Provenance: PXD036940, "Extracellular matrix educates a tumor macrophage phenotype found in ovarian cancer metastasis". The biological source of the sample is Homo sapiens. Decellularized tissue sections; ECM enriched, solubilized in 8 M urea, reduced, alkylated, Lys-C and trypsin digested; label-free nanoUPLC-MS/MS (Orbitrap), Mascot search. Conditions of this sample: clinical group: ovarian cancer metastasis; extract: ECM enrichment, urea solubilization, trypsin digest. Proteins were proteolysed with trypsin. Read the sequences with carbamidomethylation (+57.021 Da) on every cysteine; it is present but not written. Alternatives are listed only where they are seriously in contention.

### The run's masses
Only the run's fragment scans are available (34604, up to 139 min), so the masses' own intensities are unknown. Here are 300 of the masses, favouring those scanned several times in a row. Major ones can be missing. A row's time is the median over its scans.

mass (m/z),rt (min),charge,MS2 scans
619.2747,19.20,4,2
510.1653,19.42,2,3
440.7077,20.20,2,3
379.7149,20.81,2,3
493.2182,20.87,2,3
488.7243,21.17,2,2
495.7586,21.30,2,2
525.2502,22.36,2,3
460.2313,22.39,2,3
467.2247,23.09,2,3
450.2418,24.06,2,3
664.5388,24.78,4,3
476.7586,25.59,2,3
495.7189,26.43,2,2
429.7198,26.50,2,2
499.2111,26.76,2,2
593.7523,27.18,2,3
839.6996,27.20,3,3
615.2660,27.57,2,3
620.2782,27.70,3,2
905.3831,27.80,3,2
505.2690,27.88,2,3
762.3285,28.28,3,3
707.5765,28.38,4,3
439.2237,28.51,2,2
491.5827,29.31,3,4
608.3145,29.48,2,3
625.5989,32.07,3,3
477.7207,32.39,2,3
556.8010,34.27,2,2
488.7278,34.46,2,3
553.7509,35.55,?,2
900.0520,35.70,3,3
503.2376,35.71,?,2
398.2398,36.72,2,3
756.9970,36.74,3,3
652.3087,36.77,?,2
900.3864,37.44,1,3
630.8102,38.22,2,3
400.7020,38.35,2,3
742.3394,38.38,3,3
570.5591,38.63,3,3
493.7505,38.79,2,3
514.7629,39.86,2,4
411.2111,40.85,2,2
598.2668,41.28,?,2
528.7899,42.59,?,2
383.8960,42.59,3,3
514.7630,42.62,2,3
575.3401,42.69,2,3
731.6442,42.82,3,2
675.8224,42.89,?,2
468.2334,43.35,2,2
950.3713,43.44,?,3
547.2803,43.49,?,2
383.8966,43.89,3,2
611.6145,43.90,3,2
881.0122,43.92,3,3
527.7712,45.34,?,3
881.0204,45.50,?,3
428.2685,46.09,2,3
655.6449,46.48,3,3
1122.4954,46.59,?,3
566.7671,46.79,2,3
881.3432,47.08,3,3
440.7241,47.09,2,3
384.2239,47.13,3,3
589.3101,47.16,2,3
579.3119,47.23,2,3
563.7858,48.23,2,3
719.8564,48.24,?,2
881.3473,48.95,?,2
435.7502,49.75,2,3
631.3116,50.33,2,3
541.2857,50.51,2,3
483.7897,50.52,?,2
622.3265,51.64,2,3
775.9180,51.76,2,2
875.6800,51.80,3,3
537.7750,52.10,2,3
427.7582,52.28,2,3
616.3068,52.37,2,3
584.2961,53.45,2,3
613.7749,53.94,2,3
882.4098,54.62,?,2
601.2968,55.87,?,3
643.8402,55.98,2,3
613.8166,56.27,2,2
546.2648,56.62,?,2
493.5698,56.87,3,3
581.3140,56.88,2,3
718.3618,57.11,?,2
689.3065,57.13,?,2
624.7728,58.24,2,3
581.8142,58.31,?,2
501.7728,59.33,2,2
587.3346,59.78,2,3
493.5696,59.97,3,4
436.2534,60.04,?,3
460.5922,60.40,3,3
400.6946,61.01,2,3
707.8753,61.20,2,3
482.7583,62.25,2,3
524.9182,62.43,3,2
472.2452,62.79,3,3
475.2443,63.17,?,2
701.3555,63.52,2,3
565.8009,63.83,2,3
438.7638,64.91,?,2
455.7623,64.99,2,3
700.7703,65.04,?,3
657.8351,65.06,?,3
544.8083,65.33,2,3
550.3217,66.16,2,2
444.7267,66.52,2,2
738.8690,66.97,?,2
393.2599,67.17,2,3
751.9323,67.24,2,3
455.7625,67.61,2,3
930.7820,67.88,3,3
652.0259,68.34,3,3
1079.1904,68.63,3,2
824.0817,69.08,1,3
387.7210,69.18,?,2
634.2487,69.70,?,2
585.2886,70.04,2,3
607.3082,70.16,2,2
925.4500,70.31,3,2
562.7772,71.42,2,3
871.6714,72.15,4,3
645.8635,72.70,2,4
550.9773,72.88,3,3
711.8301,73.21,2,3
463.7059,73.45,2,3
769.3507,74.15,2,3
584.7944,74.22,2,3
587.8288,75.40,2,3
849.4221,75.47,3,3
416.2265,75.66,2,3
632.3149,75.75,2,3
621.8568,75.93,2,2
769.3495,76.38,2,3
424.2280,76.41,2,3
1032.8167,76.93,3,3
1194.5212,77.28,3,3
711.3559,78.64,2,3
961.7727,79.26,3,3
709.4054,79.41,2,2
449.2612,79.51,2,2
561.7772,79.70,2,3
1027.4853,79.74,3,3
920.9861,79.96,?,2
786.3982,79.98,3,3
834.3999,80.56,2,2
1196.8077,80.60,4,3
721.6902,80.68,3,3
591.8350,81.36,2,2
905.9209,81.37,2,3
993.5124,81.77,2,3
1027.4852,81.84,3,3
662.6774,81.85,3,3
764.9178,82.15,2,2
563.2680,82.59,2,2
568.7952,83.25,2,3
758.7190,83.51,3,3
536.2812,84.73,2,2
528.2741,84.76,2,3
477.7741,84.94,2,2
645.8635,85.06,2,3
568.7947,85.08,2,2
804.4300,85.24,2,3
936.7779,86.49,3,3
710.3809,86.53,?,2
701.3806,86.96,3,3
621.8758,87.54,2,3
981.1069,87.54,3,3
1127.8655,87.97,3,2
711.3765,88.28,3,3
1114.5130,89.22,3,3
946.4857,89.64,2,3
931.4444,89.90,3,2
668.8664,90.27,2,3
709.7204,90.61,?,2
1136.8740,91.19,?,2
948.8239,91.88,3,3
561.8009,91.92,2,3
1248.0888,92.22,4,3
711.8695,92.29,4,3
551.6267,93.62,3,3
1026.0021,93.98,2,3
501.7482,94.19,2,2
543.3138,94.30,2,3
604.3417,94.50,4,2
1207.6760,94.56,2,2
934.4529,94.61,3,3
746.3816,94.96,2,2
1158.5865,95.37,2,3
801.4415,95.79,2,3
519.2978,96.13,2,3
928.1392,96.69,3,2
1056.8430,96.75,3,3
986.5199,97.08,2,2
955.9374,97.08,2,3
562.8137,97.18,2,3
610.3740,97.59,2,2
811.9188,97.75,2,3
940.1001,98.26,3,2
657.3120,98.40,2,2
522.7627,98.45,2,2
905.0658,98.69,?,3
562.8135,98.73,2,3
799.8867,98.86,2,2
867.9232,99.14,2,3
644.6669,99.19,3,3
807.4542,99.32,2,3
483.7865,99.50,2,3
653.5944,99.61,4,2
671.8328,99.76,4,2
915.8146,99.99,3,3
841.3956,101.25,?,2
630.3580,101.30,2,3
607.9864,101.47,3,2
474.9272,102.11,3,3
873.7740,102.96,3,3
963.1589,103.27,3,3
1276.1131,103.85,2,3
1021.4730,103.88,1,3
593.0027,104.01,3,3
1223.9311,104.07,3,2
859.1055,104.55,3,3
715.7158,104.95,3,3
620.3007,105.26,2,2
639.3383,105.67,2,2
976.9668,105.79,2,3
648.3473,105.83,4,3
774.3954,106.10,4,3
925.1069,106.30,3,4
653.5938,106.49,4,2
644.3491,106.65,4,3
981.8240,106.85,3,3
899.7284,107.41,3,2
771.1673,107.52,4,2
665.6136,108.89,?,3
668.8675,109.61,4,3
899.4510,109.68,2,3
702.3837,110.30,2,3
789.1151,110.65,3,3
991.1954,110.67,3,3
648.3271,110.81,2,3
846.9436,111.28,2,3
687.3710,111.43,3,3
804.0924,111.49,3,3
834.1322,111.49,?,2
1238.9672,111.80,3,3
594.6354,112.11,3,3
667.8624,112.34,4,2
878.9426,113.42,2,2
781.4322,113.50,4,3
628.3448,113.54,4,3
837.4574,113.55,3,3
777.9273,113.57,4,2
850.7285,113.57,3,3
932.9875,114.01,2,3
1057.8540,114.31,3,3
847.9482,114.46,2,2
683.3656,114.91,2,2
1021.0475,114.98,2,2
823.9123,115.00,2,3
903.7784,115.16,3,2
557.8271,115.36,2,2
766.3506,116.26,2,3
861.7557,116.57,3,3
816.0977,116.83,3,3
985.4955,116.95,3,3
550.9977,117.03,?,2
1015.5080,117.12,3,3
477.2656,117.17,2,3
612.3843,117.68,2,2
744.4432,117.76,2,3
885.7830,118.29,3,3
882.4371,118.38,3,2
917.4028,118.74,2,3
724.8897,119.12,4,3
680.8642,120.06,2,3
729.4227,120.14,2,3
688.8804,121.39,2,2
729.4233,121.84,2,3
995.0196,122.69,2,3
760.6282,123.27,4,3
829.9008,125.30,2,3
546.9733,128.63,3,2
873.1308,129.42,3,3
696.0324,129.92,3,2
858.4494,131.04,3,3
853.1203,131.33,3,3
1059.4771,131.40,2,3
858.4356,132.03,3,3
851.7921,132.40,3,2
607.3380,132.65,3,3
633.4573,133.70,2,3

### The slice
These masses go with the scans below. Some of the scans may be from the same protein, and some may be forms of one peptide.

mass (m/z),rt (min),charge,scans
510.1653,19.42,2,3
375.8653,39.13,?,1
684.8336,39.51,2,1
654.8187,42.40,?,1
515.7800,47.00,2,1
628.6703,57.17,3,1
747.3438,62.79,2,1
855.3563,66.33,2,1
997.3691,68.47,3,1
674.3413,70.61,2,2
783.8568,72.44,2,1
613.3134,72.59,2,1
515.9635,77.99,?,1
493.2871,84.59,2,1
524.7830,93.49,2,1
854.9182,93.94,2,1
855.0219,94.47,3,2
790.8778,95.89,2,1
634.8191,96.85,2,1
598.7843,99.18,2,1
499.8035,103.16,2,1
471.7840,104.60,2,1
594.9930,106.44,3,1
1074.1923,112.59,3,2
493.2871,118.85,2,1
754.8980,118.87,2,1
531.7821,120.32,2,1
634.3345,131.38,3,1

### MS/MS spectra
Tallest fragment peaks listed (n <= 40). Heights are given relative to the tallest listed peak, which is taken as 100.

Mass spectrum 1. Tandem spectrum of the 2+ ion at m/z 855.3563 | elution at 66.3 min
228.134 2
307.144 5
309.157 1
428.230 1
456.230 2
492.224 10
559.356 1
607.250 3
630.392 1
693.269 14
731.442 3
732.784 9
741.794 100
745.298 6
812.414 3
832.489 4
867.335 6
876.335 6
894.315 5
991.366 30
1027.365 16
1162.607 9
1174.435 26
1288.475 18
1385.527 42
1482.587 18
Fragment annotation:
307.144 y_2 +CK
492.224 y_4 +GQ
607.250 y_5 +D
867.335 y_7 +EM
1027.365 y_8 +C
1174.435 y_9 +F
1288.475 y_10 +N
1385.527 y_11 +P
693.269 y_11^2
1482.587 y_12 +P
741.794 y_12^2
228.134 b_2 +LN
732.784 y_12-18^2
309.157 internal NPP
745.298 internal PPNFCE
Putative IDs:
  LNPPNFCEMDGQCK (high)
Protein: Antileukoproteinase (SLPI, P03973)

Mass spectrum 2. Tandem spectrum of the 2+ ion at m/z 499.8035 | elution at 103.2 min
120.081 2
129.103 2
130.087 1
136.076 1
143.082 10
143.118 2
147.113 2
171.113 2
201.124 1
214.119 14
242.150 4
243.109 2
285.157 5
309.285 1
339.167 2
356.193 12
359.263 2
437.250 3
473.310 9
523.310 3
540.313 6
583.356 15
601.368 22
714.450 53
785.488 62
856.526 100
Fragment annotation:
147.113 y_1 +K
359.263 y_3 +LV
473.310 y_4 +N
601.368 y_5 +Q
714.450 y_6 +L
785.488 y_7 +A
856.526 y_8 +A
143.082 b_1 +[+43.0058]-V
214.119 b_2 +A
285.157 b_3 +A
129.103 y_1-18
130.087 y_1-17
242.150 internal LQ
243.109 internal QN
356.193 internal LQN
Putative IDs:
  [+43.0058]-VAALQNLVK (medium)
Protein: Importin subunit beta-1 (KPNB1, Q14974), if the peptide is right

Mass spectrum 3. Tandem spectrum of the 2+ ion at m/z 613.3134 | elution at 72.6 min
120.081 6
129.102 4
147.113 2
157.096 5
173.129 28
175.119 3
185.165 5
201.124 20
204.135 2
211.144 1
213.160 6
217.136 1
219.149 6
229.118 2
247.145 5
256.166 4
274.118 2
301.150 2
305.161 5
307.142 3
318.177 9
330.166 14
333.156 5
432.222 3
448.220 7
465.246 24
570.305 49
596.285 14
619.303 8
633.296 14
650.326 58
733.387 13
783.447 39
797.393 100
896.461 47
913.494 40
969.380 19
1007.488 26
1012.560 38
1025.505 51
Fragment annotation:
147.113 y_1 +K
204.135 y_2 +G
318.177 y_3 +N
465.246 y_4 +F
650.326 y_6 +GQ
797.393 y_7 +F
896.461 y_8 +V
1025.505 y_9 +E
201.124 b_2 +SI
330.166 b_3 +E
129.102 y_1-18
301.150 y_3-17
448.220 y_4-17
633.296 y_6-17
1007.488 y_9-18
173.129 a_2
219.149 internal VF-28
229.118 internal EV
247.145 internal VF
333.156 internal FGQ
432.222 internal VFGQ
120.081 Imm-F
Putative IDs:
  SIEVFGQFNGK (high)
Protein: Complement component C9 (C9, P02748)

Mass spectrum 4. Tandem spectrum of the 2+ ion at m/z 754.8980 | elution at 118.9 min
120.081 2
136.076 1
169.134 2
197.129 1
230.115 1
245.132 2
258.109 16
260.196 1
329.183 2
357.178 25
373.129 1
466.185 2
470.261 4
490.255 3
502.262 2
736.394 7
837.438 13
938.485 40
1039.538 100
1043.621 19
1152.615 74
Fragment annotation:
260.196 y_2 +IK
490.255 y_4 +DD
736.394 y_6 +FV
837.438 y_7 +T
938.485 y_8 +T
1039.538 y_9 +T
1152.615 y_10 +L
258.109 b_2 +[+43.0058]-DV
357.178 b_3 +V
470.261 b_4 +L
230.115 a_2
329.183 a_3
120.081 Imm-F
Putative IDs:
  [+43.0058]-DVVLTTTFVDDIK (fairly high)
Protein: Complement component C9 (C9, P02748)

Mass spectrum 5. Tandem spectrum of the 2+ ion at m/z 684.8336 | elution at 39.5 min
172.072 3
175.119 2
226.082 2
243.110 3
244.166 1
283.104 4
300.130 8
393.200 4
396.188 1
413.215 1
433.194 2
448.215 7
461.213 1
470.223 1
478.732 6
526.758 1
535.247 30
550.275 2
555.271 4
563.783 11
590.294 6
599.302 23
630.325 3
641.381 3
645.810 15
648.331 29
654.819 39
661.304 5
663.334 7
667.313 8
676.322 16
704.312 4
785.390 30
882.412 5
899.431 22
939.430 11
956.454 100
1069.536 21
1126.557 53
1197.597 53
Fragment annotation:
175.119 y_1 +R
448.215 y_4 +GSE
535.247 y_5 +S
648.331 y_6 +L
785.390 y_7 +H
393.200 y_7^2
899.431 y_8 +N
956.454 y_9 +G
478.732 y_9^2
1069.536 y_10 +L
1126.557 y_11 +G
563.783 y_11^2
1197.597 y_12 +A
599.302 y_12^2
172.072 b_1 +[+43.0058]-Q
243.110 b_2 +A
300.130 b_3 +G
413.215 b_4 +L
630.325 y_6-18
882.412 y_8-17
939.430 y_9-17
470.223 y_9-17^2
526.758 y_10-17^2
555.271 y_11-17^2
590.294 y_12-18^2
226.082 b_2-17
283.104 b_3-17
396.188 b_4-17
704.312 b_7-17
676.322 precursor-17^2
Putative IDs:
  [+43.0058]-QAGLGNHLSGSER (low)
Protein: Transforming growth factor-beta-induced protein ig-h3 (TGFBI, Q15582), if the peptide is right

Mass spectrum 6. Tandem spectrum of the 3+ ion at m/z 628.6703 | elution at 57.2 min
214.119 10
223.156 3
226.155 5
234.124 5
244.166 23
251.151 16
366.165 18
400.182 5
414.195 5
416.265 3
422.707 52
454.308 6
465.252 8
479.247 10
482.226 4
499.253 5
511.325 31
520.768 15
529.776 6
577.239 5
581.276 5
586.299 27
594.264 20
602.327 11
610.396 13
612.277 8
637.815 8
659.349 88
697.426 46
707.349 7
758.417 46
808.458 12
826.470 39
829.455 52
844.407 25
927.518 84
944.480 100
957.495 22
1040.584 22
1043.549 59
Fragment annotation:
244.166 y_2 +PK
454.308 y_4 +PL
511.325 y_5 +G
610.396 y_6 +V
697.426 y_7 +S
826.470 y_8 +E
927.518 y_9 +T
251.151 b_2 +LH
844.407 b_7
422.707 b_7^2
957.495 b_8 +L
479.247 b_8^2
529.776 b_9^2 +T
637.815 b_11^2 +ES
226.155 y_2-18
808.458 y_8-18
414.195 b_7-17^2
520.768 b_9-18^2
707.349 b_13-17^2
223.156 a_2
Putative IDs:
  LHIN[+0.9840]HNNLTESVGPLPK (low)
  LHINHNN[+0.9840]LTESVGPLPK (very low)
  LHINHN[+0.9840]NLTESVGPLPK (very low)
Protein: Lumican (LUM, P51884)

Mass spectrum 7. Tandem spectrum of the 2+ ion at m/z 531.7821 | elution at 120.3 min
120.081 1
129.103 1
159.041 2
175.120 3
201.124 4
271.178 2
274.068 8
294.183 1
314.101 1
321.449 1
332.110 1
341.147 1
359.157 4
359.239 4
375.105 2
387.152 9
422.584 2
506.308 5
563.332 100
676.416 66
Fragment annotation:
175.120 y_1 +R
359.239 y_3 +AL
506.308 y_4 +F
563.332 y_5 +G
676.416 y_6 +L
159.041 b_1 +[+43.0058]-D
274.068 b_2 +D
387.152 b_3 +L
271.178 y_2-17
359.157 a_3
120.081 Imm-F
Putative IDs:
  [+43.0058]-DDLLGFALR (fairly high)
Protein: Phosphoserine aminotransferase (PSAT1, Q9Y617)

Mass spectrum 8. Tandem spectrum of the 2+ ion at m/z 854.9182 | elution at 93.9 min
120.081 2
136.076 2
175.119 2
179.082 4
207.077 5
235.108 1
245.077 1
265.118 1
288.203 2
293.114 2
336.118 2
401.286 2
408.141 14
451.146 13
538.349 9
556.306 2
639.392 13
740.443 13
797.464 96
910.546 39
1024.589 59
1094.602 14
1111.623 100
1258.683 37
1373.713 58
Fragment annotation:
175.119 y_1 +R
288.203 y_2 +L
401.286 y_3 +L
538.349 y_4 +H
639.392 y_5 +T
740.443 y_6 +T
797.464 y_7 +G
910.546 y_8 +L
1024.589 y_9 +N
1111.623 y_10 +S
1258.683 y_11 +F
1373.713 y_12 +D
207.077 b_1 +[+43.0058]-Y
336.118 b_2 +E
451.146 b_3 +D
1094.602 y_10-17
179.082 a_1
235.108 internal FS
245.077 internal ED
120.081 Imm-F
136.076 Imm-Y
Putative IDs:
  [+43.0058]-YEDFSNLGTTHLLR (fairly high)
Protein: Cytochrome b-c1 complex subunit 2, mitochondrial (UQCRC2, P22695)

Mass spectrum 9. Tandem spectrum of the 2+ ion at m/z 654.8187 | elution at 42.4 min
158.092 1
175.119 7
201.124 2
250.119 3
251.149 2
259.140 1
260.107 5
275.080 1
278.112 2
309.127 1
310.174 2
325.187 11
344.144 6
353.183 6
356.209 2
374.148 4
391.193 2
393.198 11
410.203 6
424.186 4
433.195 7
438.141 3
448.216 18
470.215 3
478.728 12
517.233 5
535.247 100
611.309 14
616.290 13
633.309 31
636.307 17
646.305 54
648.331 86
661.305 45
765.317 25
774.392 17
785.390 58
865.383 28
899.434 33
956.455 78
Fragment annotation:
175.119 y_1 +R
391.193 y_3 +SE
448.216 y_4 +G
535.247 y_5 +S
648.331 y_6 +L
785.390 y_7 +H
393.198 y_7^2
899.434 y_8 +N
956.455 y_9 +G
478.728 y_9^2
353.183 b_4
410.203 b_5 +G
661.305 b_7 +NH
774.392 b_8 +L
158.092 y_1-17
517.233 y_5-18
470.215 y_9-17^2
325.187 a_4
633.309 a_7
646.305 precursor-17^2
201.124 internal LS
251.149 internal HL
Putative IDs:
  [-17.0265]-QAGLGNHLSGSER (high)
Protein: Transforming growth factor-beta-induced protein ig-h3 (TGFBI, Q15582)

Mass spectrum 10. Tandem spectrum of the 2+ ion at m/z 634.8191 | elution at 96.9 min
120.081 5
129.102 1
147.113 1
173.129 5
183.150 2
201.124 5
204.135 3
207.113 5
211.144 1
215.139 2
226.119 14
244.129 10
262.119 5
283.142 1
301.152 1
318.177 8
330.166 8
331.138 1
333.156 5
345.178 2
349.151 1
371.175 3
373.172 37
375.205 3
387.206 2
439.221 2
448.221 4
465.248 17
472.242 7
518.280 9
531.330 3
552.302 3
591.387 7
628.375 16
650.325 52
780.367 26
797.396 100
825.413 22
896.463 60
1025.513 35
Relative to scan 3, the neutral mass is about 43.01 Da heavier. Shared peaks include scan 3's y_1, y_2, y_3, y_4, y_6, y_7, y_8 and y_9. Moved by the same mass: that scan's b_2 to 244.129, b_3 to 373.172.
Fragment annotation:
147.113 y_1 +K
204.135 y_2 +G
318.177 y_3 +N
465.248 y_4 +F
650.325 y_6 +GQ
797.396 y_7 +F
896.463 y_8 +V
1025.513 y_9 +E
244.129 b_2 +[+43.0058]-SI
373.172 b_3 +E
472.242 b_4 +V
129.102 y_1-18
301.152 y_3-17
448.221 y_4-17
780.367 y_7-17
226.119 b_2-18
345.178 a_3
262.119 internal FN
333.156 internal FGQ
120.081 Imm-F
Putative IDs:
  [+43.0058]-SIEVFGQFNGK (fairly high)
Protein: Complement component C9 (C9, P02748)

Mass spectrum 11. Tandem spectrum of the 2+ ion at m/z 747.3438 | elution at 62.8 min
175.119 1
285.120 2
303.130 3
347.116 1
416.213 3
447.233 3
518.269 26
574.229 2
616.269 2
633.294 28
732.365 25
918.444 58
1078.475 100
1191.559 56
Fragment annotation:
175.119 y_1 +R
447.233 y_4 +GTN
518.269 y_5 +A
633.294 y_6 +D
732.365 y_7 +V
918.444 y_8 +W
1078.475 y_9 +C
1191.559 y_10 +L
303.130 b_3 +SSQ
416.213 b_4 +L
616.269 y_6-17
285.120 b_3-18
347.116 internal CW
Putative IDs:
  SSQLCWVDAGTNR (high)
Protein: Nidogen-1 (NID1, P14543)

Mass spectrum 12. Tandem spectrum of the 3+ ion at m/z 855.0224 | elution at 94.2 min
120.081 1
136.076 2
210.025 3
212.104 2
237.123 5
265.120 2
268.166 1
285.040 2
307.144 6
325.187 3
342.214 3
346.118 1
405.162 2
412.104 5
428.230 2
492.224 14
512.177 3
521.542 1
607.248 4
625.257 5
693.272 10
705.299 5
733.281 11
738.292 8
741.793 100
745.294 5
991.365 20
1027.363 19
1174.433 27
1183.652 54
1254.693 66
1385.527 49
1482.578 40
Compared with scan 1, the neutral mass is about 853.35 Da heavier. Shared peaks include that scan's y_4, y_5, y_8, y_9, y_11, y_11^2, y_12 and y_12^2.
Fragment annotation:
307.144 y_2 +CK
492.224 y_4 +GQ
607.248 y_5 +D
738.292 y_6 +M
1027.363 y_8 +CE
1174.433 y_9 +F
1385.527 y_11 +PN
693.272 y_11^2
1482.578 y_12 +P
741.793 y_12^2
265.120 b_2 +TY
733.281 y_12-17^2
705.299 b_6-18
237.123 a_2
212.104 internal NP
325.187 internal LNP
346.118 internal GQC
405.162 internal CLM
745.294 internal PPNFCE
120.081 Imm-F
136.076 Imm-Y
Putative IDs:
  TYGQCLMLNPPNFCEMDGQCK (fairly high)
Protein: Antileukoproteinase (SLPI, P03973)

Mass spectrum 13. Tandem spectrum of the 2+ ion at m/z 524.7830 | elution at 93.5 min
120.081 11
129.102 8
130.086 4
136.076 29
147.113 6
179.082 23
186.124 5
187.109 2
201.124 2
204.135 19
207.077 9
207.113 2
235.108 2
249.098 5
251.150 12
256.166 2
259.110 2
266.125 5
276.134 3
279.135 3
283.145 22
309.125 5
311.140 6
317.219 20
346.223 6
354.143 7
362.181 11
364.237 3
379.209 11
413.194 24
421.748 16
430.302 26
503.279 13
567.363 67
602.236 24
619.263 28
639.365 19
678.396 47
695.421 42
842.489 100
Fragment annotation:
147.113 y_1 +K
204.135 y_2 +G
317.219 y_3 +L
430.302 y_4 +L
567.363 y_5 +H
695.421 y_6 +Q
842.489 y_7 +F
421.748 y_7^2
207.077 b_1 +[+43.0058]-Y
354.143 b_2 +F
619.263 b_4 +QH
129.102 y_1-18
130.086 y_1-17
186.124 y_2-18
187.109 y_2-17
678.396 y_6-17
602.236 b_4-17
179.082 a_1
251.150 internal HL
266.125 internal QH
276.134 internal FQ
364.237 internal HLL
379.209 internal QHL
413.194 internal FQH
120.081 Imm-F
136.076 Imm-Y
Putative IDs:
  [+43.0058]-YFQHLLGK (fairly high)
Protein: Hypoxia up-regulated protein 1 (HYOU1, Q9Y4L1)

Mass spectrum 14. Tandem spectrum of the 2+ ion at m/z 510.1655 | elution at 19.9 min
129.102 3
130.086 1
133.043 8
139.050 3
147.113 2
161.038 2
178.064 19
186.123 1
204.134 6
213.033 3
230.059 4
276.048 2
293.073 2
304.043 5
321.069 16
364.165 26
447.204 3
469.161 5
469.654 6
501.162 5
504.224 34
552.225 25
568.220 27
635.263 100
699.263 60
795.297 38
Fragment annotation:
147.113 y_1 +K
204.134 y_2 +G
364.165 y_3 +C
568.220 y_5 +GM[+15.9949]
699.263 y_6 +M
321.069 b_2 +CC
129.102 y_1-18
130.086 y_1-17
186.123 y_2-18
447.204 y_4-64
504.224 y_5-64
635.263 y_6-64
795.297 y_7-64
133.043 a_1
293.073 a_2
501.162 precursor-18^2
Putative IDs:
  CCMGM[+15.9949]CGK (low)
  CCM[+15.9949]GMCGK (low)
Protein: Antileukoproteinase (SLPI, P03973)

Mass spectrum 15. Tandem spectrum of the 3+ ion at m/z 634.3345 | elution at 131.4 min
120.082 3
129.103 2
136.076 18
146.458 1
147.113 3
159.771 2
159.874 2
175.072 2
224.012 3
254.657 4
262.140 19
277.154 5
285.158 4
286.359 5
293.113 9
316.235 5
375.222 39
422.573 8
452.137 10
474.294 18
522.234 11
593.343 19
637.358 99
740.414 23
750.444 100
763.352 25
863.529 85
Fragment annotation:
147.113 y_1 +K
262.140 y_2 +D
375.222 y_3 +L
474.294 y_4 +V
637.358 y_5 +Y
750.444 y_6 +I
863.529 y_7 +L
175.072 b_2 +SS
129.103 y_1-18
277.154 internal LY
293.113 internal YE
136.076 Imm-Y
Putative IDs:
  SSSGSLGGLYELIYVLDK (fairly high)
Protein: Complement component C9 (C9, P02748)

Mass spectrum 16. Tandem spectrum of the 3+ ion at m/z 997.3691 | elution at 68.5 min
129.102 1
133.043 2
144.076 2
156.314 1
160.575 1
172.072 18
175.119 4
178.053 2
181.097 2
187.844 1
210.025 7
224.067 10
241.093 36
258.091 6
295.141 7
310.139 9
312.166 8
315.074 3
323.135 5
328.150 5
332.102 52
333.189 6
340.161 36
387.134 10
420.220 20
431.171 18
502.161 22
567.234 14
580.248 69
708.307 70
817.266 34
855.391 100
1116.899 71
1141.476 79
Fragment annotation:
175.119 y_1 +R
333.189 y_3 +TG
420.220 y_4 +S
580.248 y_5 +C
708.307 y_6 +Q
855.391 y_7 +F
1141.476 y_10 +GND
1116.899 y_19^2
172.072 b_1 +[+43.0058]-Q
332.102 b_2 +C
431.171 b_3 +V
315.074 b_2-17
144.076 a_1
258.091 internal PC
310.139 internal PTE-18
328.150 internal PTE
387.134 internal EPC
502.161 internal PCED
133.043 Imm-C(cam)
Putative IDs:
  [+43.0058]-QCVPTEPCEDAEDDCGNDFQCSTGR (low)
Protein: Complement component C9 (C9, P02748), if the peptide is right

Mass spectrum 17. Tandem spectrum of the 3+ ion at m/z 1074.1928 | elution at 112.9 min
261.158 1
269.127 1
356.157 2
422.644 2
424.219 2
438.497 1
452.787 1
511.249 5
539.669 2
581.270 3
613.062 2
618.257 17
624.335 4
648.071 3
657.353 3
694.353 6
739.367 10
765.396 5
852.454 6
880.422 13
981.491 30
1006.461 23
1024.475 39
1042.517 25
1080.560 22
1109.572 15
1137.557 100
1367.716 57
Fragment annotation:
261.158 y_2 +NK
424.219 y_3 +Y
511.249 y_4 +S
624.335 y_5 +L
739.367 y_6 +D
852.454 y_7 +L
981.491 y_8 +E
1080.560 y_9 +V
1367.716 y_12 +SSL
1042.517 y_19^2
581.270 b_5
694.353 b_6 +L
765.396 b_7 +A
880.422 b_8 +D
1024.475 b_10 +SG
1137.557 b_11 +I
1006.461 b_10-18
618.257 internal PGN[+0.9840]SFN
Putative IDs:
  LSHNELADSGIPGN[+0.9840]SFNVSSLVELDLSYNK (low)
  LSHNELADSGIPGNSFN[+0.9840]VSSLVELDLSYNK (very low)
Protein: Lumican (LUM, P51884)

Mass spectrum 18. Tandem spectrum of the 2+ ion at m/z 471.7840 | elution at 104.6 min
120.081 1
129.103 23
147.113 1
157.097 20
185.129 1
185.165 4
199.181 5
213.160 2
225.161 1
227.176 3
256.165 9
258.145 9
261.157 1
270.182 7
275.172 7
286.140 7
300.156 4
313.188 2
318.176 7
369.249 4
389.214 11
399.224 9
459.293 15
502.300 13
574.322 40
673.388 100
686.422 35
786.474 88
Fragment annotation:
147.113 y_1 +K
275.172 y_2 +Q
459.293 y_4 +AL
574.322 y_5 +D
673.388 y_6 +V
786.474 y_7 +L
157.097 b_1 +[+43.0058]-I
270.182 b_2 +L
369.249 b_3 +V
258.145 y_2-17
129.103 a_1
185.129 internal AL
185.165 internal LV-28
213.160 internal LV
286.140 internal VDA
300.156 internal DAL
313.188 internal ALQ
399.224 internal LVDA
Putative IDs:
  [+43.0058]-ILVDALQK (fairly high)
Protein: Renin receptor (ATP6AP2, O75787)

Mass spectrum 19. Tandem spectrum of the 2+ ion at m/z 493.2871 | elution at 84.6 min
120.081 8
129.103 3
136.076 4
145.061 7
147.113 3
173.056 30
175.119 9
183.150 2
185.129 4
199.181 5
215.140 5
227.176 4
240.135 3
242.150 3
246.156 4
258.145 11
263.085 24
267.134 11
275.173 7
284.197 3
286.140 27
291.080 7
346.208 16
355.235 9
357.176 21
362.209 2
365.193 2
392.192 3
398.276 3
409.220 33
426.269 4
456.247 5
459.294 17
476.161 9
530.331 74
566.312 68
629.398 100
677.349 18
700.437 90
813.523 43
Fragment annotation:
147.113 y_1 +K
275.173 y_2 +Q
346.208 y_3 +A
459.294 y_4 +L
530.331 y_5 +A
629.398 y_6 +V
700.437 y_7 +A
813.523 y_8 +L
173.056 b_1 +[+43.0058]-E
286.140 b_2 +L
357.176 b_3 +A
456.247 b_4 +V
129.103 y_1-18
145.061 a_1
258.145 a_2
185.129 internal LA
242.150 internal AVA
284.197 internal LAV
355.235 internal LAVA
Putative IDs:
  [+43.0058]-ELAVALAQK (fairly high)
Protein: Mesothelin (MSLN, Q13421)

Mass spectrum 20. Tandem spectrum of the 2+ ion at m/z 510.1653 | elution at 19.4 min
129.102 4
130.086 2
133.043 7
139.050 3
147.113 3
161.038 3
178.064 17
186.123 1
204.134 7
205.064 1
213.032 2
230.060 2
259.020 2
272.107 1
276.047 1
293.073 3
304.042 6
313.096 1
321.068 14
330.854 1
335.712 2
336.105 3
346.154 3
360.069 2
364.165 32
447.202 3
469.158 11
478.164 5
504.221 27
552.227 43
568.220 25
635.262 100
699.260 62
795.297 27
Fragment annotation:
147.113 y_1 +K
204.134 y_2 +G
364.165 y_3 +C
568.220 y_5 +GM[+15.9949]
699.260 y_6 +M
321.068 b_2 +CC
129.102 y_1-18
130.086 y_1-17
186.123 y_2-18
346.154 y_3-18
447.202 y_4-64
504.221 y_5-64
635.262 y_6-64
795.297 y_7-64
133.043 a_1
293.073 a_2
478.164 precursor-64^2
336.105 internal MGM[+15.9949]
Putative IDs:
  CCMGM[+15.9949]CGK (medium)
  CCM[+15.9949]GMCGK (very low)
Protein: Antileukoproteinase (SLPI, P03973)

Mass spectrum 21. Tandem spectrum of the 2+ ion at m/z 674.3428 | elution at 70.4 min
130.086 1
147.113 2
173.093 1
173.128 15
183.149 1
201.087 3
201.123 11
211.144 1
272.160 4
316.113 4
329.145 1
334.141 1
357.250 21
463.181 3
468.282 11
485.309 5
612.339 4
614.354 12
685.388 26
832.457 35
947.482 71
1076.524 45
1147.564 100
Fragment annotation:
147.113 y_1 +K
357.250 y_3 +PI
485.309 y_4 +Q
614.354 y_5 +E
685.388 y_6 +A
832.457 y_7 +F
947.482 y_8 +D
1076.524 y_9 +E
1147.564 y_10 +A
201.123 b_2 +SL
272.160 b_3 +A
130.086 y_1-17
468.282 y_4-17
173.128 a_2
173.093 internal AE-28
183.149 internal PI-28
201.087 internal AE
211.144 internal PI
316.113 internal AED
329.145 internal AEQ
334.141 internal DFA
463.181 internal AEDF
Putative IDs:
  SLAEDFAEQPIK (high)
Protein: Hypoxia up-regulated protein 1 (HYOU1, Q9Y4L1)

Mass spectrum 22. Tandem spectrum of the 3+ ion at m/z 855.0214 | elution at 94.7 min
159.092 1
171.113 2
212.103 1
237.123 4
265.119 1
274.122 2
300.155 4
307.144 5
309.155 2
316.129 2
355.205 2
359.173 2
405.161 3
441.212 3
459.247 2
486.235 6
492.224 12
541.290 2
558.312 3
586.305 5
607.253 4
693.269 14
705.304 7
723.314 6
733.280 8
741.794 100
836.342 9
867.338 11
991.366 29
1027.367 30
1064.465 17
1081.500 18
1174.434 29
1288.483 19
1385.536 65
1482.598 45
Same precursor as scan 12. Recurring here: scan 12's y_4, y_5, y_8, y_9, y_11, y_11^2, y_12 and y_12^2.
Fragment annotation:
307.144 y_2 +CK
492.224 y_4 +GQ
607.253 y_5 +D
867.338 y_7 +EM
1027.367 y_8 +C
1174.434 y_9 +F
1288.483 y_10 +N
1385.536 y_11 +P
693.269 y_11^2
1482.598 y_12 +P
741.794 y_12^2
265.119 b_2 +TY
723.314 b_6
733.280 y_12-17^2
705.304 b_6-18
836.342 b_7-18
1064.465 b_9-17
237.123 a_2
212.103 internal NP
274.122 internal CL
309.155 internal NPP
359.173 internal MLN
405.161 internal CLM
Putative IDs:
  TYGQCLMLNPPNFCEMDGQCK (high)
Protein: Antileukoproteinase (SLPI, P03973)

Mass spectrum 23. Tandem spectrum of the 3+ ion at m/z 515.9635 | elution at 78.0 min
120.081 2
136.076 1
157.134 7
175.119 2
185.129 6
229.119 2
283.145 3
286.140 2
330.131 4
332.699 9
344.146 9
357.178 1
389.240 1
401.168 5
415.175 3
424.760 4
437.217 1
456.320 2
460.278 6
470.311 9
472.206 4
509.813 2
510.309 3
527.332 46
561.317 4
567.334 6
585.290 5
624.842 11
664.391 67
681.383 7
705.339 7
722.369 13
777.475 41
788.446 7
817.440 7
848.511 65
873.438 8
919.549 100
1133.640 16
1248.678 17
Fragment annotation:
175.119 y_1 +R
470.311 y_4 +PVV
527.332 y_5 +G
664.391 y_6 +H
332.699 y_6^2
777.475 y_7 +L
389.240 y_7^2
848.511 y_8 +A
424.760 y_8^2
919.549 y_9 +A
460.278 y_9^2
509.813 y_10^2 +V
1133.640 y_11 +D
1248.678 y_12 +D
624.842 y_12^2
681.383 y_13^2 +L
185.129 b_2 +LA
510.309 y_5-17
157.134 a_2
229.119 internal LD
286.140 internal DVA
330.131 internal DDV
344.146 internal LDD
357.178 internal DVAA
401.168 internal DDVA
Putative IDs:
  LALDDVAALHGPVVR (high)
Protein: L-amino-acid oxidase (IL4I1, Q96RQ9)

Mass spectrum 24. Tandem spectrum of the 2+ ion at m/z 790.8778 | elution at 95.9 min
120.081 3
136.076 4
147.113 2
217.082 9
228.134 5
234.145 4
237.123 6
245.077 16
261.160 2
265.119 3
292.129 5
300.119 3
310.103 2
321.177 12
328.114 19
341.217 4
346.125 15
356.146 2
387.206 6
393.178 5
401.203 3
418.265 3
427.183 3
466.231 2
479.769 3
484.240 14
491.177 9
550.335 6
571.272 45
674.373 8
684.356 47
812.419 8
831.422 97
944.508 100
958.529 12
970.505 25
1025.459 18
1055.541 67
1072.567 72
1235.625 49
Fragment annotation:
147.113 y_1 +K
234.145 y_2 +S
321.177 y_3 +S
484.240 y_4 +Y
571.272 y_5 +S
684.356 y_6 +L
831.422 y_7 +F
944.508 y_8 +L
1072.567 y_9 +Q
1235.625 y_10 +Y
245.077 b_2 +N[+0.9840]E
346.125 b_3 +T
466.231 y_4-18
1055.541 y_9-17
328.114 b_3-18
491.177 b_4-18
217.082 a_2
237.123 internal TY-28
261.160 internal LF
265.119 internal TY
292.129 internal YQ
393.178 internal TYQ
120.081 Imm-F
136.076 Imm-Y
Putative IDs:
  N[+0.9840]ETYQLFLSYSSK (fairly high)
Protein: Complement component C9 (C9, P02748)

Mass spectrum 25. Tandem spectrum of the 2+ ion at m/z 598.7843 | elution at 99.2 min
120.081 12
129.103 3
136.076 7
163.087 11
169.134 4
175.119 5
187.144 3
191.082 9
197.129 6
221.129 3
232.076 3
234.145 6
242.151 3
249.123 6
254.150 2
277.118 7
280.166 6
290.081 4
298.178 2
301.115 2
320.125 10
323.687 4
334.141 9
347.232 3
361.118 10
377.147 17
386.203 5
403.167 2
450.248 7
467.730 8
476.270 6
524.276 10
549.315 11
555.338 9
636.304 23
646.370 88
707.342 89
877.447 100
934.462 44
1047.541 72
Fragment annotation:
234.145 y_2 +SK
347.232 y_3 +I
476.270 y_4 +E
636.304 y_5 +C
707.342 y_6 +A
877.447 y_8 +GI
191.082 b_1 +[+43.0058]-F
320.125 b_2 +E
377.147 b_3 +G
129.103 y_1-18
163.087 a_1
232.076 internal AC
242.151 internal GIA
290.081 internal CE
361.118 internal ACE
403.167 internal CEI
120.081 Imm-F
Putative IDs:
  [+43.0058]-FEGIACEISK (fairly high)
Protein: Complement component C9 (C9, P02748)

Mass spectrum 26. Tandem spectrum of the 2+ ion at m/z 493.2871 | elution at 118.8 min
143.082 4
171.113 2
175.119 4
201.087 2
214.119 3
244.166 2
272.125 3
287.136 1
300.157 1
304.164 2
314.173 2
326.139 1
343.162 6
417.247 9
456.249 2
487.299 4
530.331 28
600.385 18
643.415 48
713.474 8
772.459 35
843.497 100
Fragment annotation:
175.119 y_1 +R
643.415 y_5
843.497 y_7 +EA
143.082 b_2 +AA
272.125 b_3 +E
343.162 b_4 +A
201.087 internal AE
Putative IDs:
  AAEARGRVR (low)
  PTSGIIGVNK (very low)
Protein: Protein LKAAEAR1 (LKAAEAR1, Q8TD35), if the peptide is right

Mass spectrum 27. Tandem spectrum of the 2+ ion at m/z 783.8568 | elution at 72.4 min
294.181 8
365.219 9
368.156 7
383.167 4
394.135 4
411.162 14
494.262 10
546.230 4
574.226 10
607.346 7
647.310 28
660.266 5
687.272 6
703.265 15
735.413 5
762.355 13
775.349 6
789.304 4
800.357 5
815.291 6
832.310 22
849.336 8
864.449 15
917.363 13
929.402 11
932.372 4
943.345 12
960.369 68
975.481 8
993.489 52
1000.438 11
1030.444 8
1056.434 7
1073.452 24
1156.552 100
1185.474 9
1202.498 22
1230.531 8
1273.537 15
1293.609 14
Fragment annotation:
294.181 y_2 +FK
365.219 y_3 +A
494.262 y_4 +E
607.346 y_5 +I
864.449 y_7 +EQ
993.489 y_8 +E
1156.552 y_9 +Y
1293.609 y_10 +H
647.310 y_10^2
411.162 b_3 +[+43.0058]-TEH
574.226 b_4 +Y
703.265 b_5 +E
832.310 b_6 +E
960.369 b_7 +Q
1073.452 b_8 +I
1202.498 b_9 +E
1273.537 b_10 +A
975.481 y_8-18
943.345 b_7-17
1056.434 b_8-17
1185.474 b_9-17
383.167 a_3
546.230 a_4
932.372 a_7
775.349 precursor-17^2
Putative IDs:
  [+43.0058]-TEHYEEQIEAFK (fairly high)
Protein: Complement component C9 (C9, P02748)

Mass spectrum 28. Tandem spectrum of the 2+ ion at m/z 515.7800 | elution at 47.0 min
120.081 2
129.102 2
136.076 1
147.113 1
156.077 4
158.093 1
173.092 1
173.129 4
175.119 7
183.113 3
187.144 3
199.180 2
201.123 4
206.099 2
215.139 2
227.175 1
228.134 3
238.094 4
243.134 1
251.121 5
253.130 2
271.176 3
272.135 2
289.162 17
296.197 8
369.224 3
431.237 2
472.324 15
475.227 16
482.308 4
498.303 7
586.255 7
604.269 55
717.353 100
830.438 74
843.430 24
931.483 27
Fragment annotation:
175.119 y_1 +R
289.162 y_2 +N
475.227 y_4 +AD
604.269 y_5 +E
717.353 y_6 +L
830.438 y_7 +I
931.483 y_8 +T
201.123 b_2 +VT
158.093 y_1-17
272.135 y_2-17
586.255 y_5-18
183.113 b_2-18
296.197 b_3-18
173.129 a_2
187.144 internal TI-28
199.180 internal IL-28
215.139 internal TI
227.175 internal IL
243.134 internal LE
Putative IDs:
  VTILEADNR (high)
Protein: L-amino-acid oxidase (IL4I1, Q96RQ9)

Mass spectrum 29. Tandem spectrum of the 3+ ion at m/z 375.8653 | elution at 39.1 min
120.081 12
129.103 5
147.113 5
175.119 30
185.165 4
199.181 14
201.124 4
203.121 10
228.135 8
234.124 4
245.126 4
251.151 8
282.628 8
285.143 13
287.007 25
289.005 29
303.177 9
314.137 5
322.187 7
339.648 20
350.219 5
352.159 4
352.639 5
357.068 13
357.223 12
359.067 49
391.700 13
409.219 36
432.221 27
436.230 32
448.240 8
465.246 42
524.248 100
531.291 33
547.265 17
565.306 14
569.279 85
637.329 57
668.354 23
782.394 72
Fragment annotation:
175.119 y_1 +R
303.177 y_3 +AG
432.221 y_4 +E
569.279 y_5 +H
285.143 y_5^2
668.354 y_6 +V
782.394 y_7 +N
391.700 y_7^2
448.240 y_8^2 +I
203.121 a_2
Putative IDs:
  MVINVHEAGR (high)
Protein: Hepatocyte growth factor receptor (MET, P08581)

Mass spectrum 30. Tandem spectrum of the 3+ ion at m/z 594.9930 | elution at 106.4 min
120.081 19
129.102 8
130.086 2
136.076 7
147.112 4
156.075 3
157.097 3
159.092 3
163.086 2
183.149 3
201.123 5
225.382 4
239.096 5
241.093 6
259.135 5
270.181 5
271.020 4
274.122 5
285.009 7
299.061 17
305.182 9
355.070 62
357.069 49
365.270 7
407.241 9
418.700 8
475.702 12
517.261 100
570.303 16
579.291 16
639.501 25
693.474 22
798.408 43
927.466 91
Fragment annotation:
147.112 y_1 +K
305.182 y_3 +SA
517.261 y_5 +PD
259.135 y_5^2
157.097 b_2 +GV
270.181 b_3 +I
407.241 b_4 +H
570.303 b_5 +Y
798.408 b_7 +ID
927.466 b_8 +E
130.086 y_1-17
201.123 y_2-17
129.102 a_2
136.076 Imm-Y
Putative IDs:
  GVIHYIDELLIPDSAK (high)
Protein: Transforming growth factor-beta-induced protein ig-h3 (TGFBI, Q15582)

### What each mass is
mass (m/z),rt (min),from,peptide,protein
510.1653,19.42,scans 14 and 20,CCMGM[+15.9949]CGK (site uncertain),SLPI
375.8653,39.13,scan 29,MVINVHEAGR,MET
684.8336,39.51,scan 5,[+43.0058]-QAGLGNHLSGSER (only a guess),"TGFBI, if the peptide is right"
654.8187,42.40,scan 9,[-17.0265]-QAGLGNHLSGSER,TGFBI
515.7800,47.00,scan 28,VTILEADNR,IL4I1
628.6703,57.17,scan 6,LHIN[+0.9840]HNNLTESVGPLPK (site uncertain),LUM
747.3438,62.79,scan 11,SSQLCWVDAGTNR,NID1
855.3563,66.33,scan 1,LNPPNFCEMDGQCK,SLPI
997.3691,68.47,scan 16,[+43.0058]-QCVPTEPCEDAEDDCGNDFQCSTGR (only a guess),"C9, if the peptide is right"
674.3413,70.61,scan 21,SLAEDFAEQPIK,HYOU1
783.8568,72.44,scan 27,[+43.0058]-TEHYEEQIEAFK,C9
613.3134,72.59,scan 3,SIEVFGQFNGK,C9
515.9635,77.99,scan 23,LALDDVAALHGPVVR,IL4I1
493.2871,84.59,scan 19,[+43.0058]-ELAVALAQK,MSLN
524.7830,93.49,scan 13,[+43.0058]-YFQHLLGK,HYOU1
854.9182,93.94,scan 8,[+43.0058]-YEDFSNLGTTHLLR,UQCRC2
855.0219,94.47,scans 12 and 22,TYGQCLMLNPPNFCEMDGQCK,SLPI
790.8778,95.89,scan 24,N[+0.9840]ETYQLFLSYSSK,C9
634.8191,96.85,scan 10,[+43.0058]-SIEVFGQFNGK,C9
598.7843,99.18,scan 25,[+43.0058]-FEGIACEISK,C9
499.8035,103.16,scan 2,[+43.0058]-VAALQNLVK (uncertain),"KPNB1, if the peptide is right"
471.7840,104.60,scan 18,[+43.0058]-ILVDALQK,ATP6AP2
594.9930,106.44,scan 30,GVIHYIDELLIPDSAK,TGFBI
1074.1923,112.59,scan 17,LSHNELADSGIPGN[+0.9840]SFNVSSLVELDLSYNK (uncertain),LUM
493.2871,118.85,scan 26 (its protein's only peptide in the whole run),AAEARGRVR (only a guess),"LKAAEAR1, if the peptide is right (rests on one peptide)"
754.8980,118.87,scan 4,[+43.0058]-DVVLTTTFVDDIK,C9
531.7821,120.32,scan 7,[+43.0058]-DDLLGFALR,PSAT1
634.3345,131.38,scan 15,SSSGSLGGLYELIYVLDK,C9

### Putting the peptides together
- Scans 1, 12, 14, 20 and 22: 3 peptides of Antileukoproteinase (SLPI, P03973). These scans cover residues 92-112 and 117-124 of its 132 residues.
- Scans 3, 4, 10, 15, 24, 25 and 27: 6 peptides of Complement component C9 (C9, P02748). These scans cover residues 66-76, 214-225, 277-289, 312-324, 347-364 and 534-543 of its 559 residues. Scan 16 may belong here too.
- Scans 6 and 17: 2 peptides of Lumican (LUM, P51884). These scans cover residues 121-137 and 236-265 of its 338 residues.
- Scans 9 and 30: 2 peptides of Transforming growth factor-beta-induced protein ig-h3 (TGFBI, Q15582). These scans cover residues 362-377 and 397-409 of its 683 residues. Scan 5 may belong here too.
- Scans 13 and 21: 2 peptides of Hypoxia up-regulated protein 1 (HYOU1, Q9Y4L1). These scans cover residues 99-106 and 159-170 of its 999 residues.
- Scans 23 and 28: 2 peptides of L-amino-acid oxidase (IL4I1, Q96RQ9). These scans cover residues 85-93 and 418-432 of its 567 residues.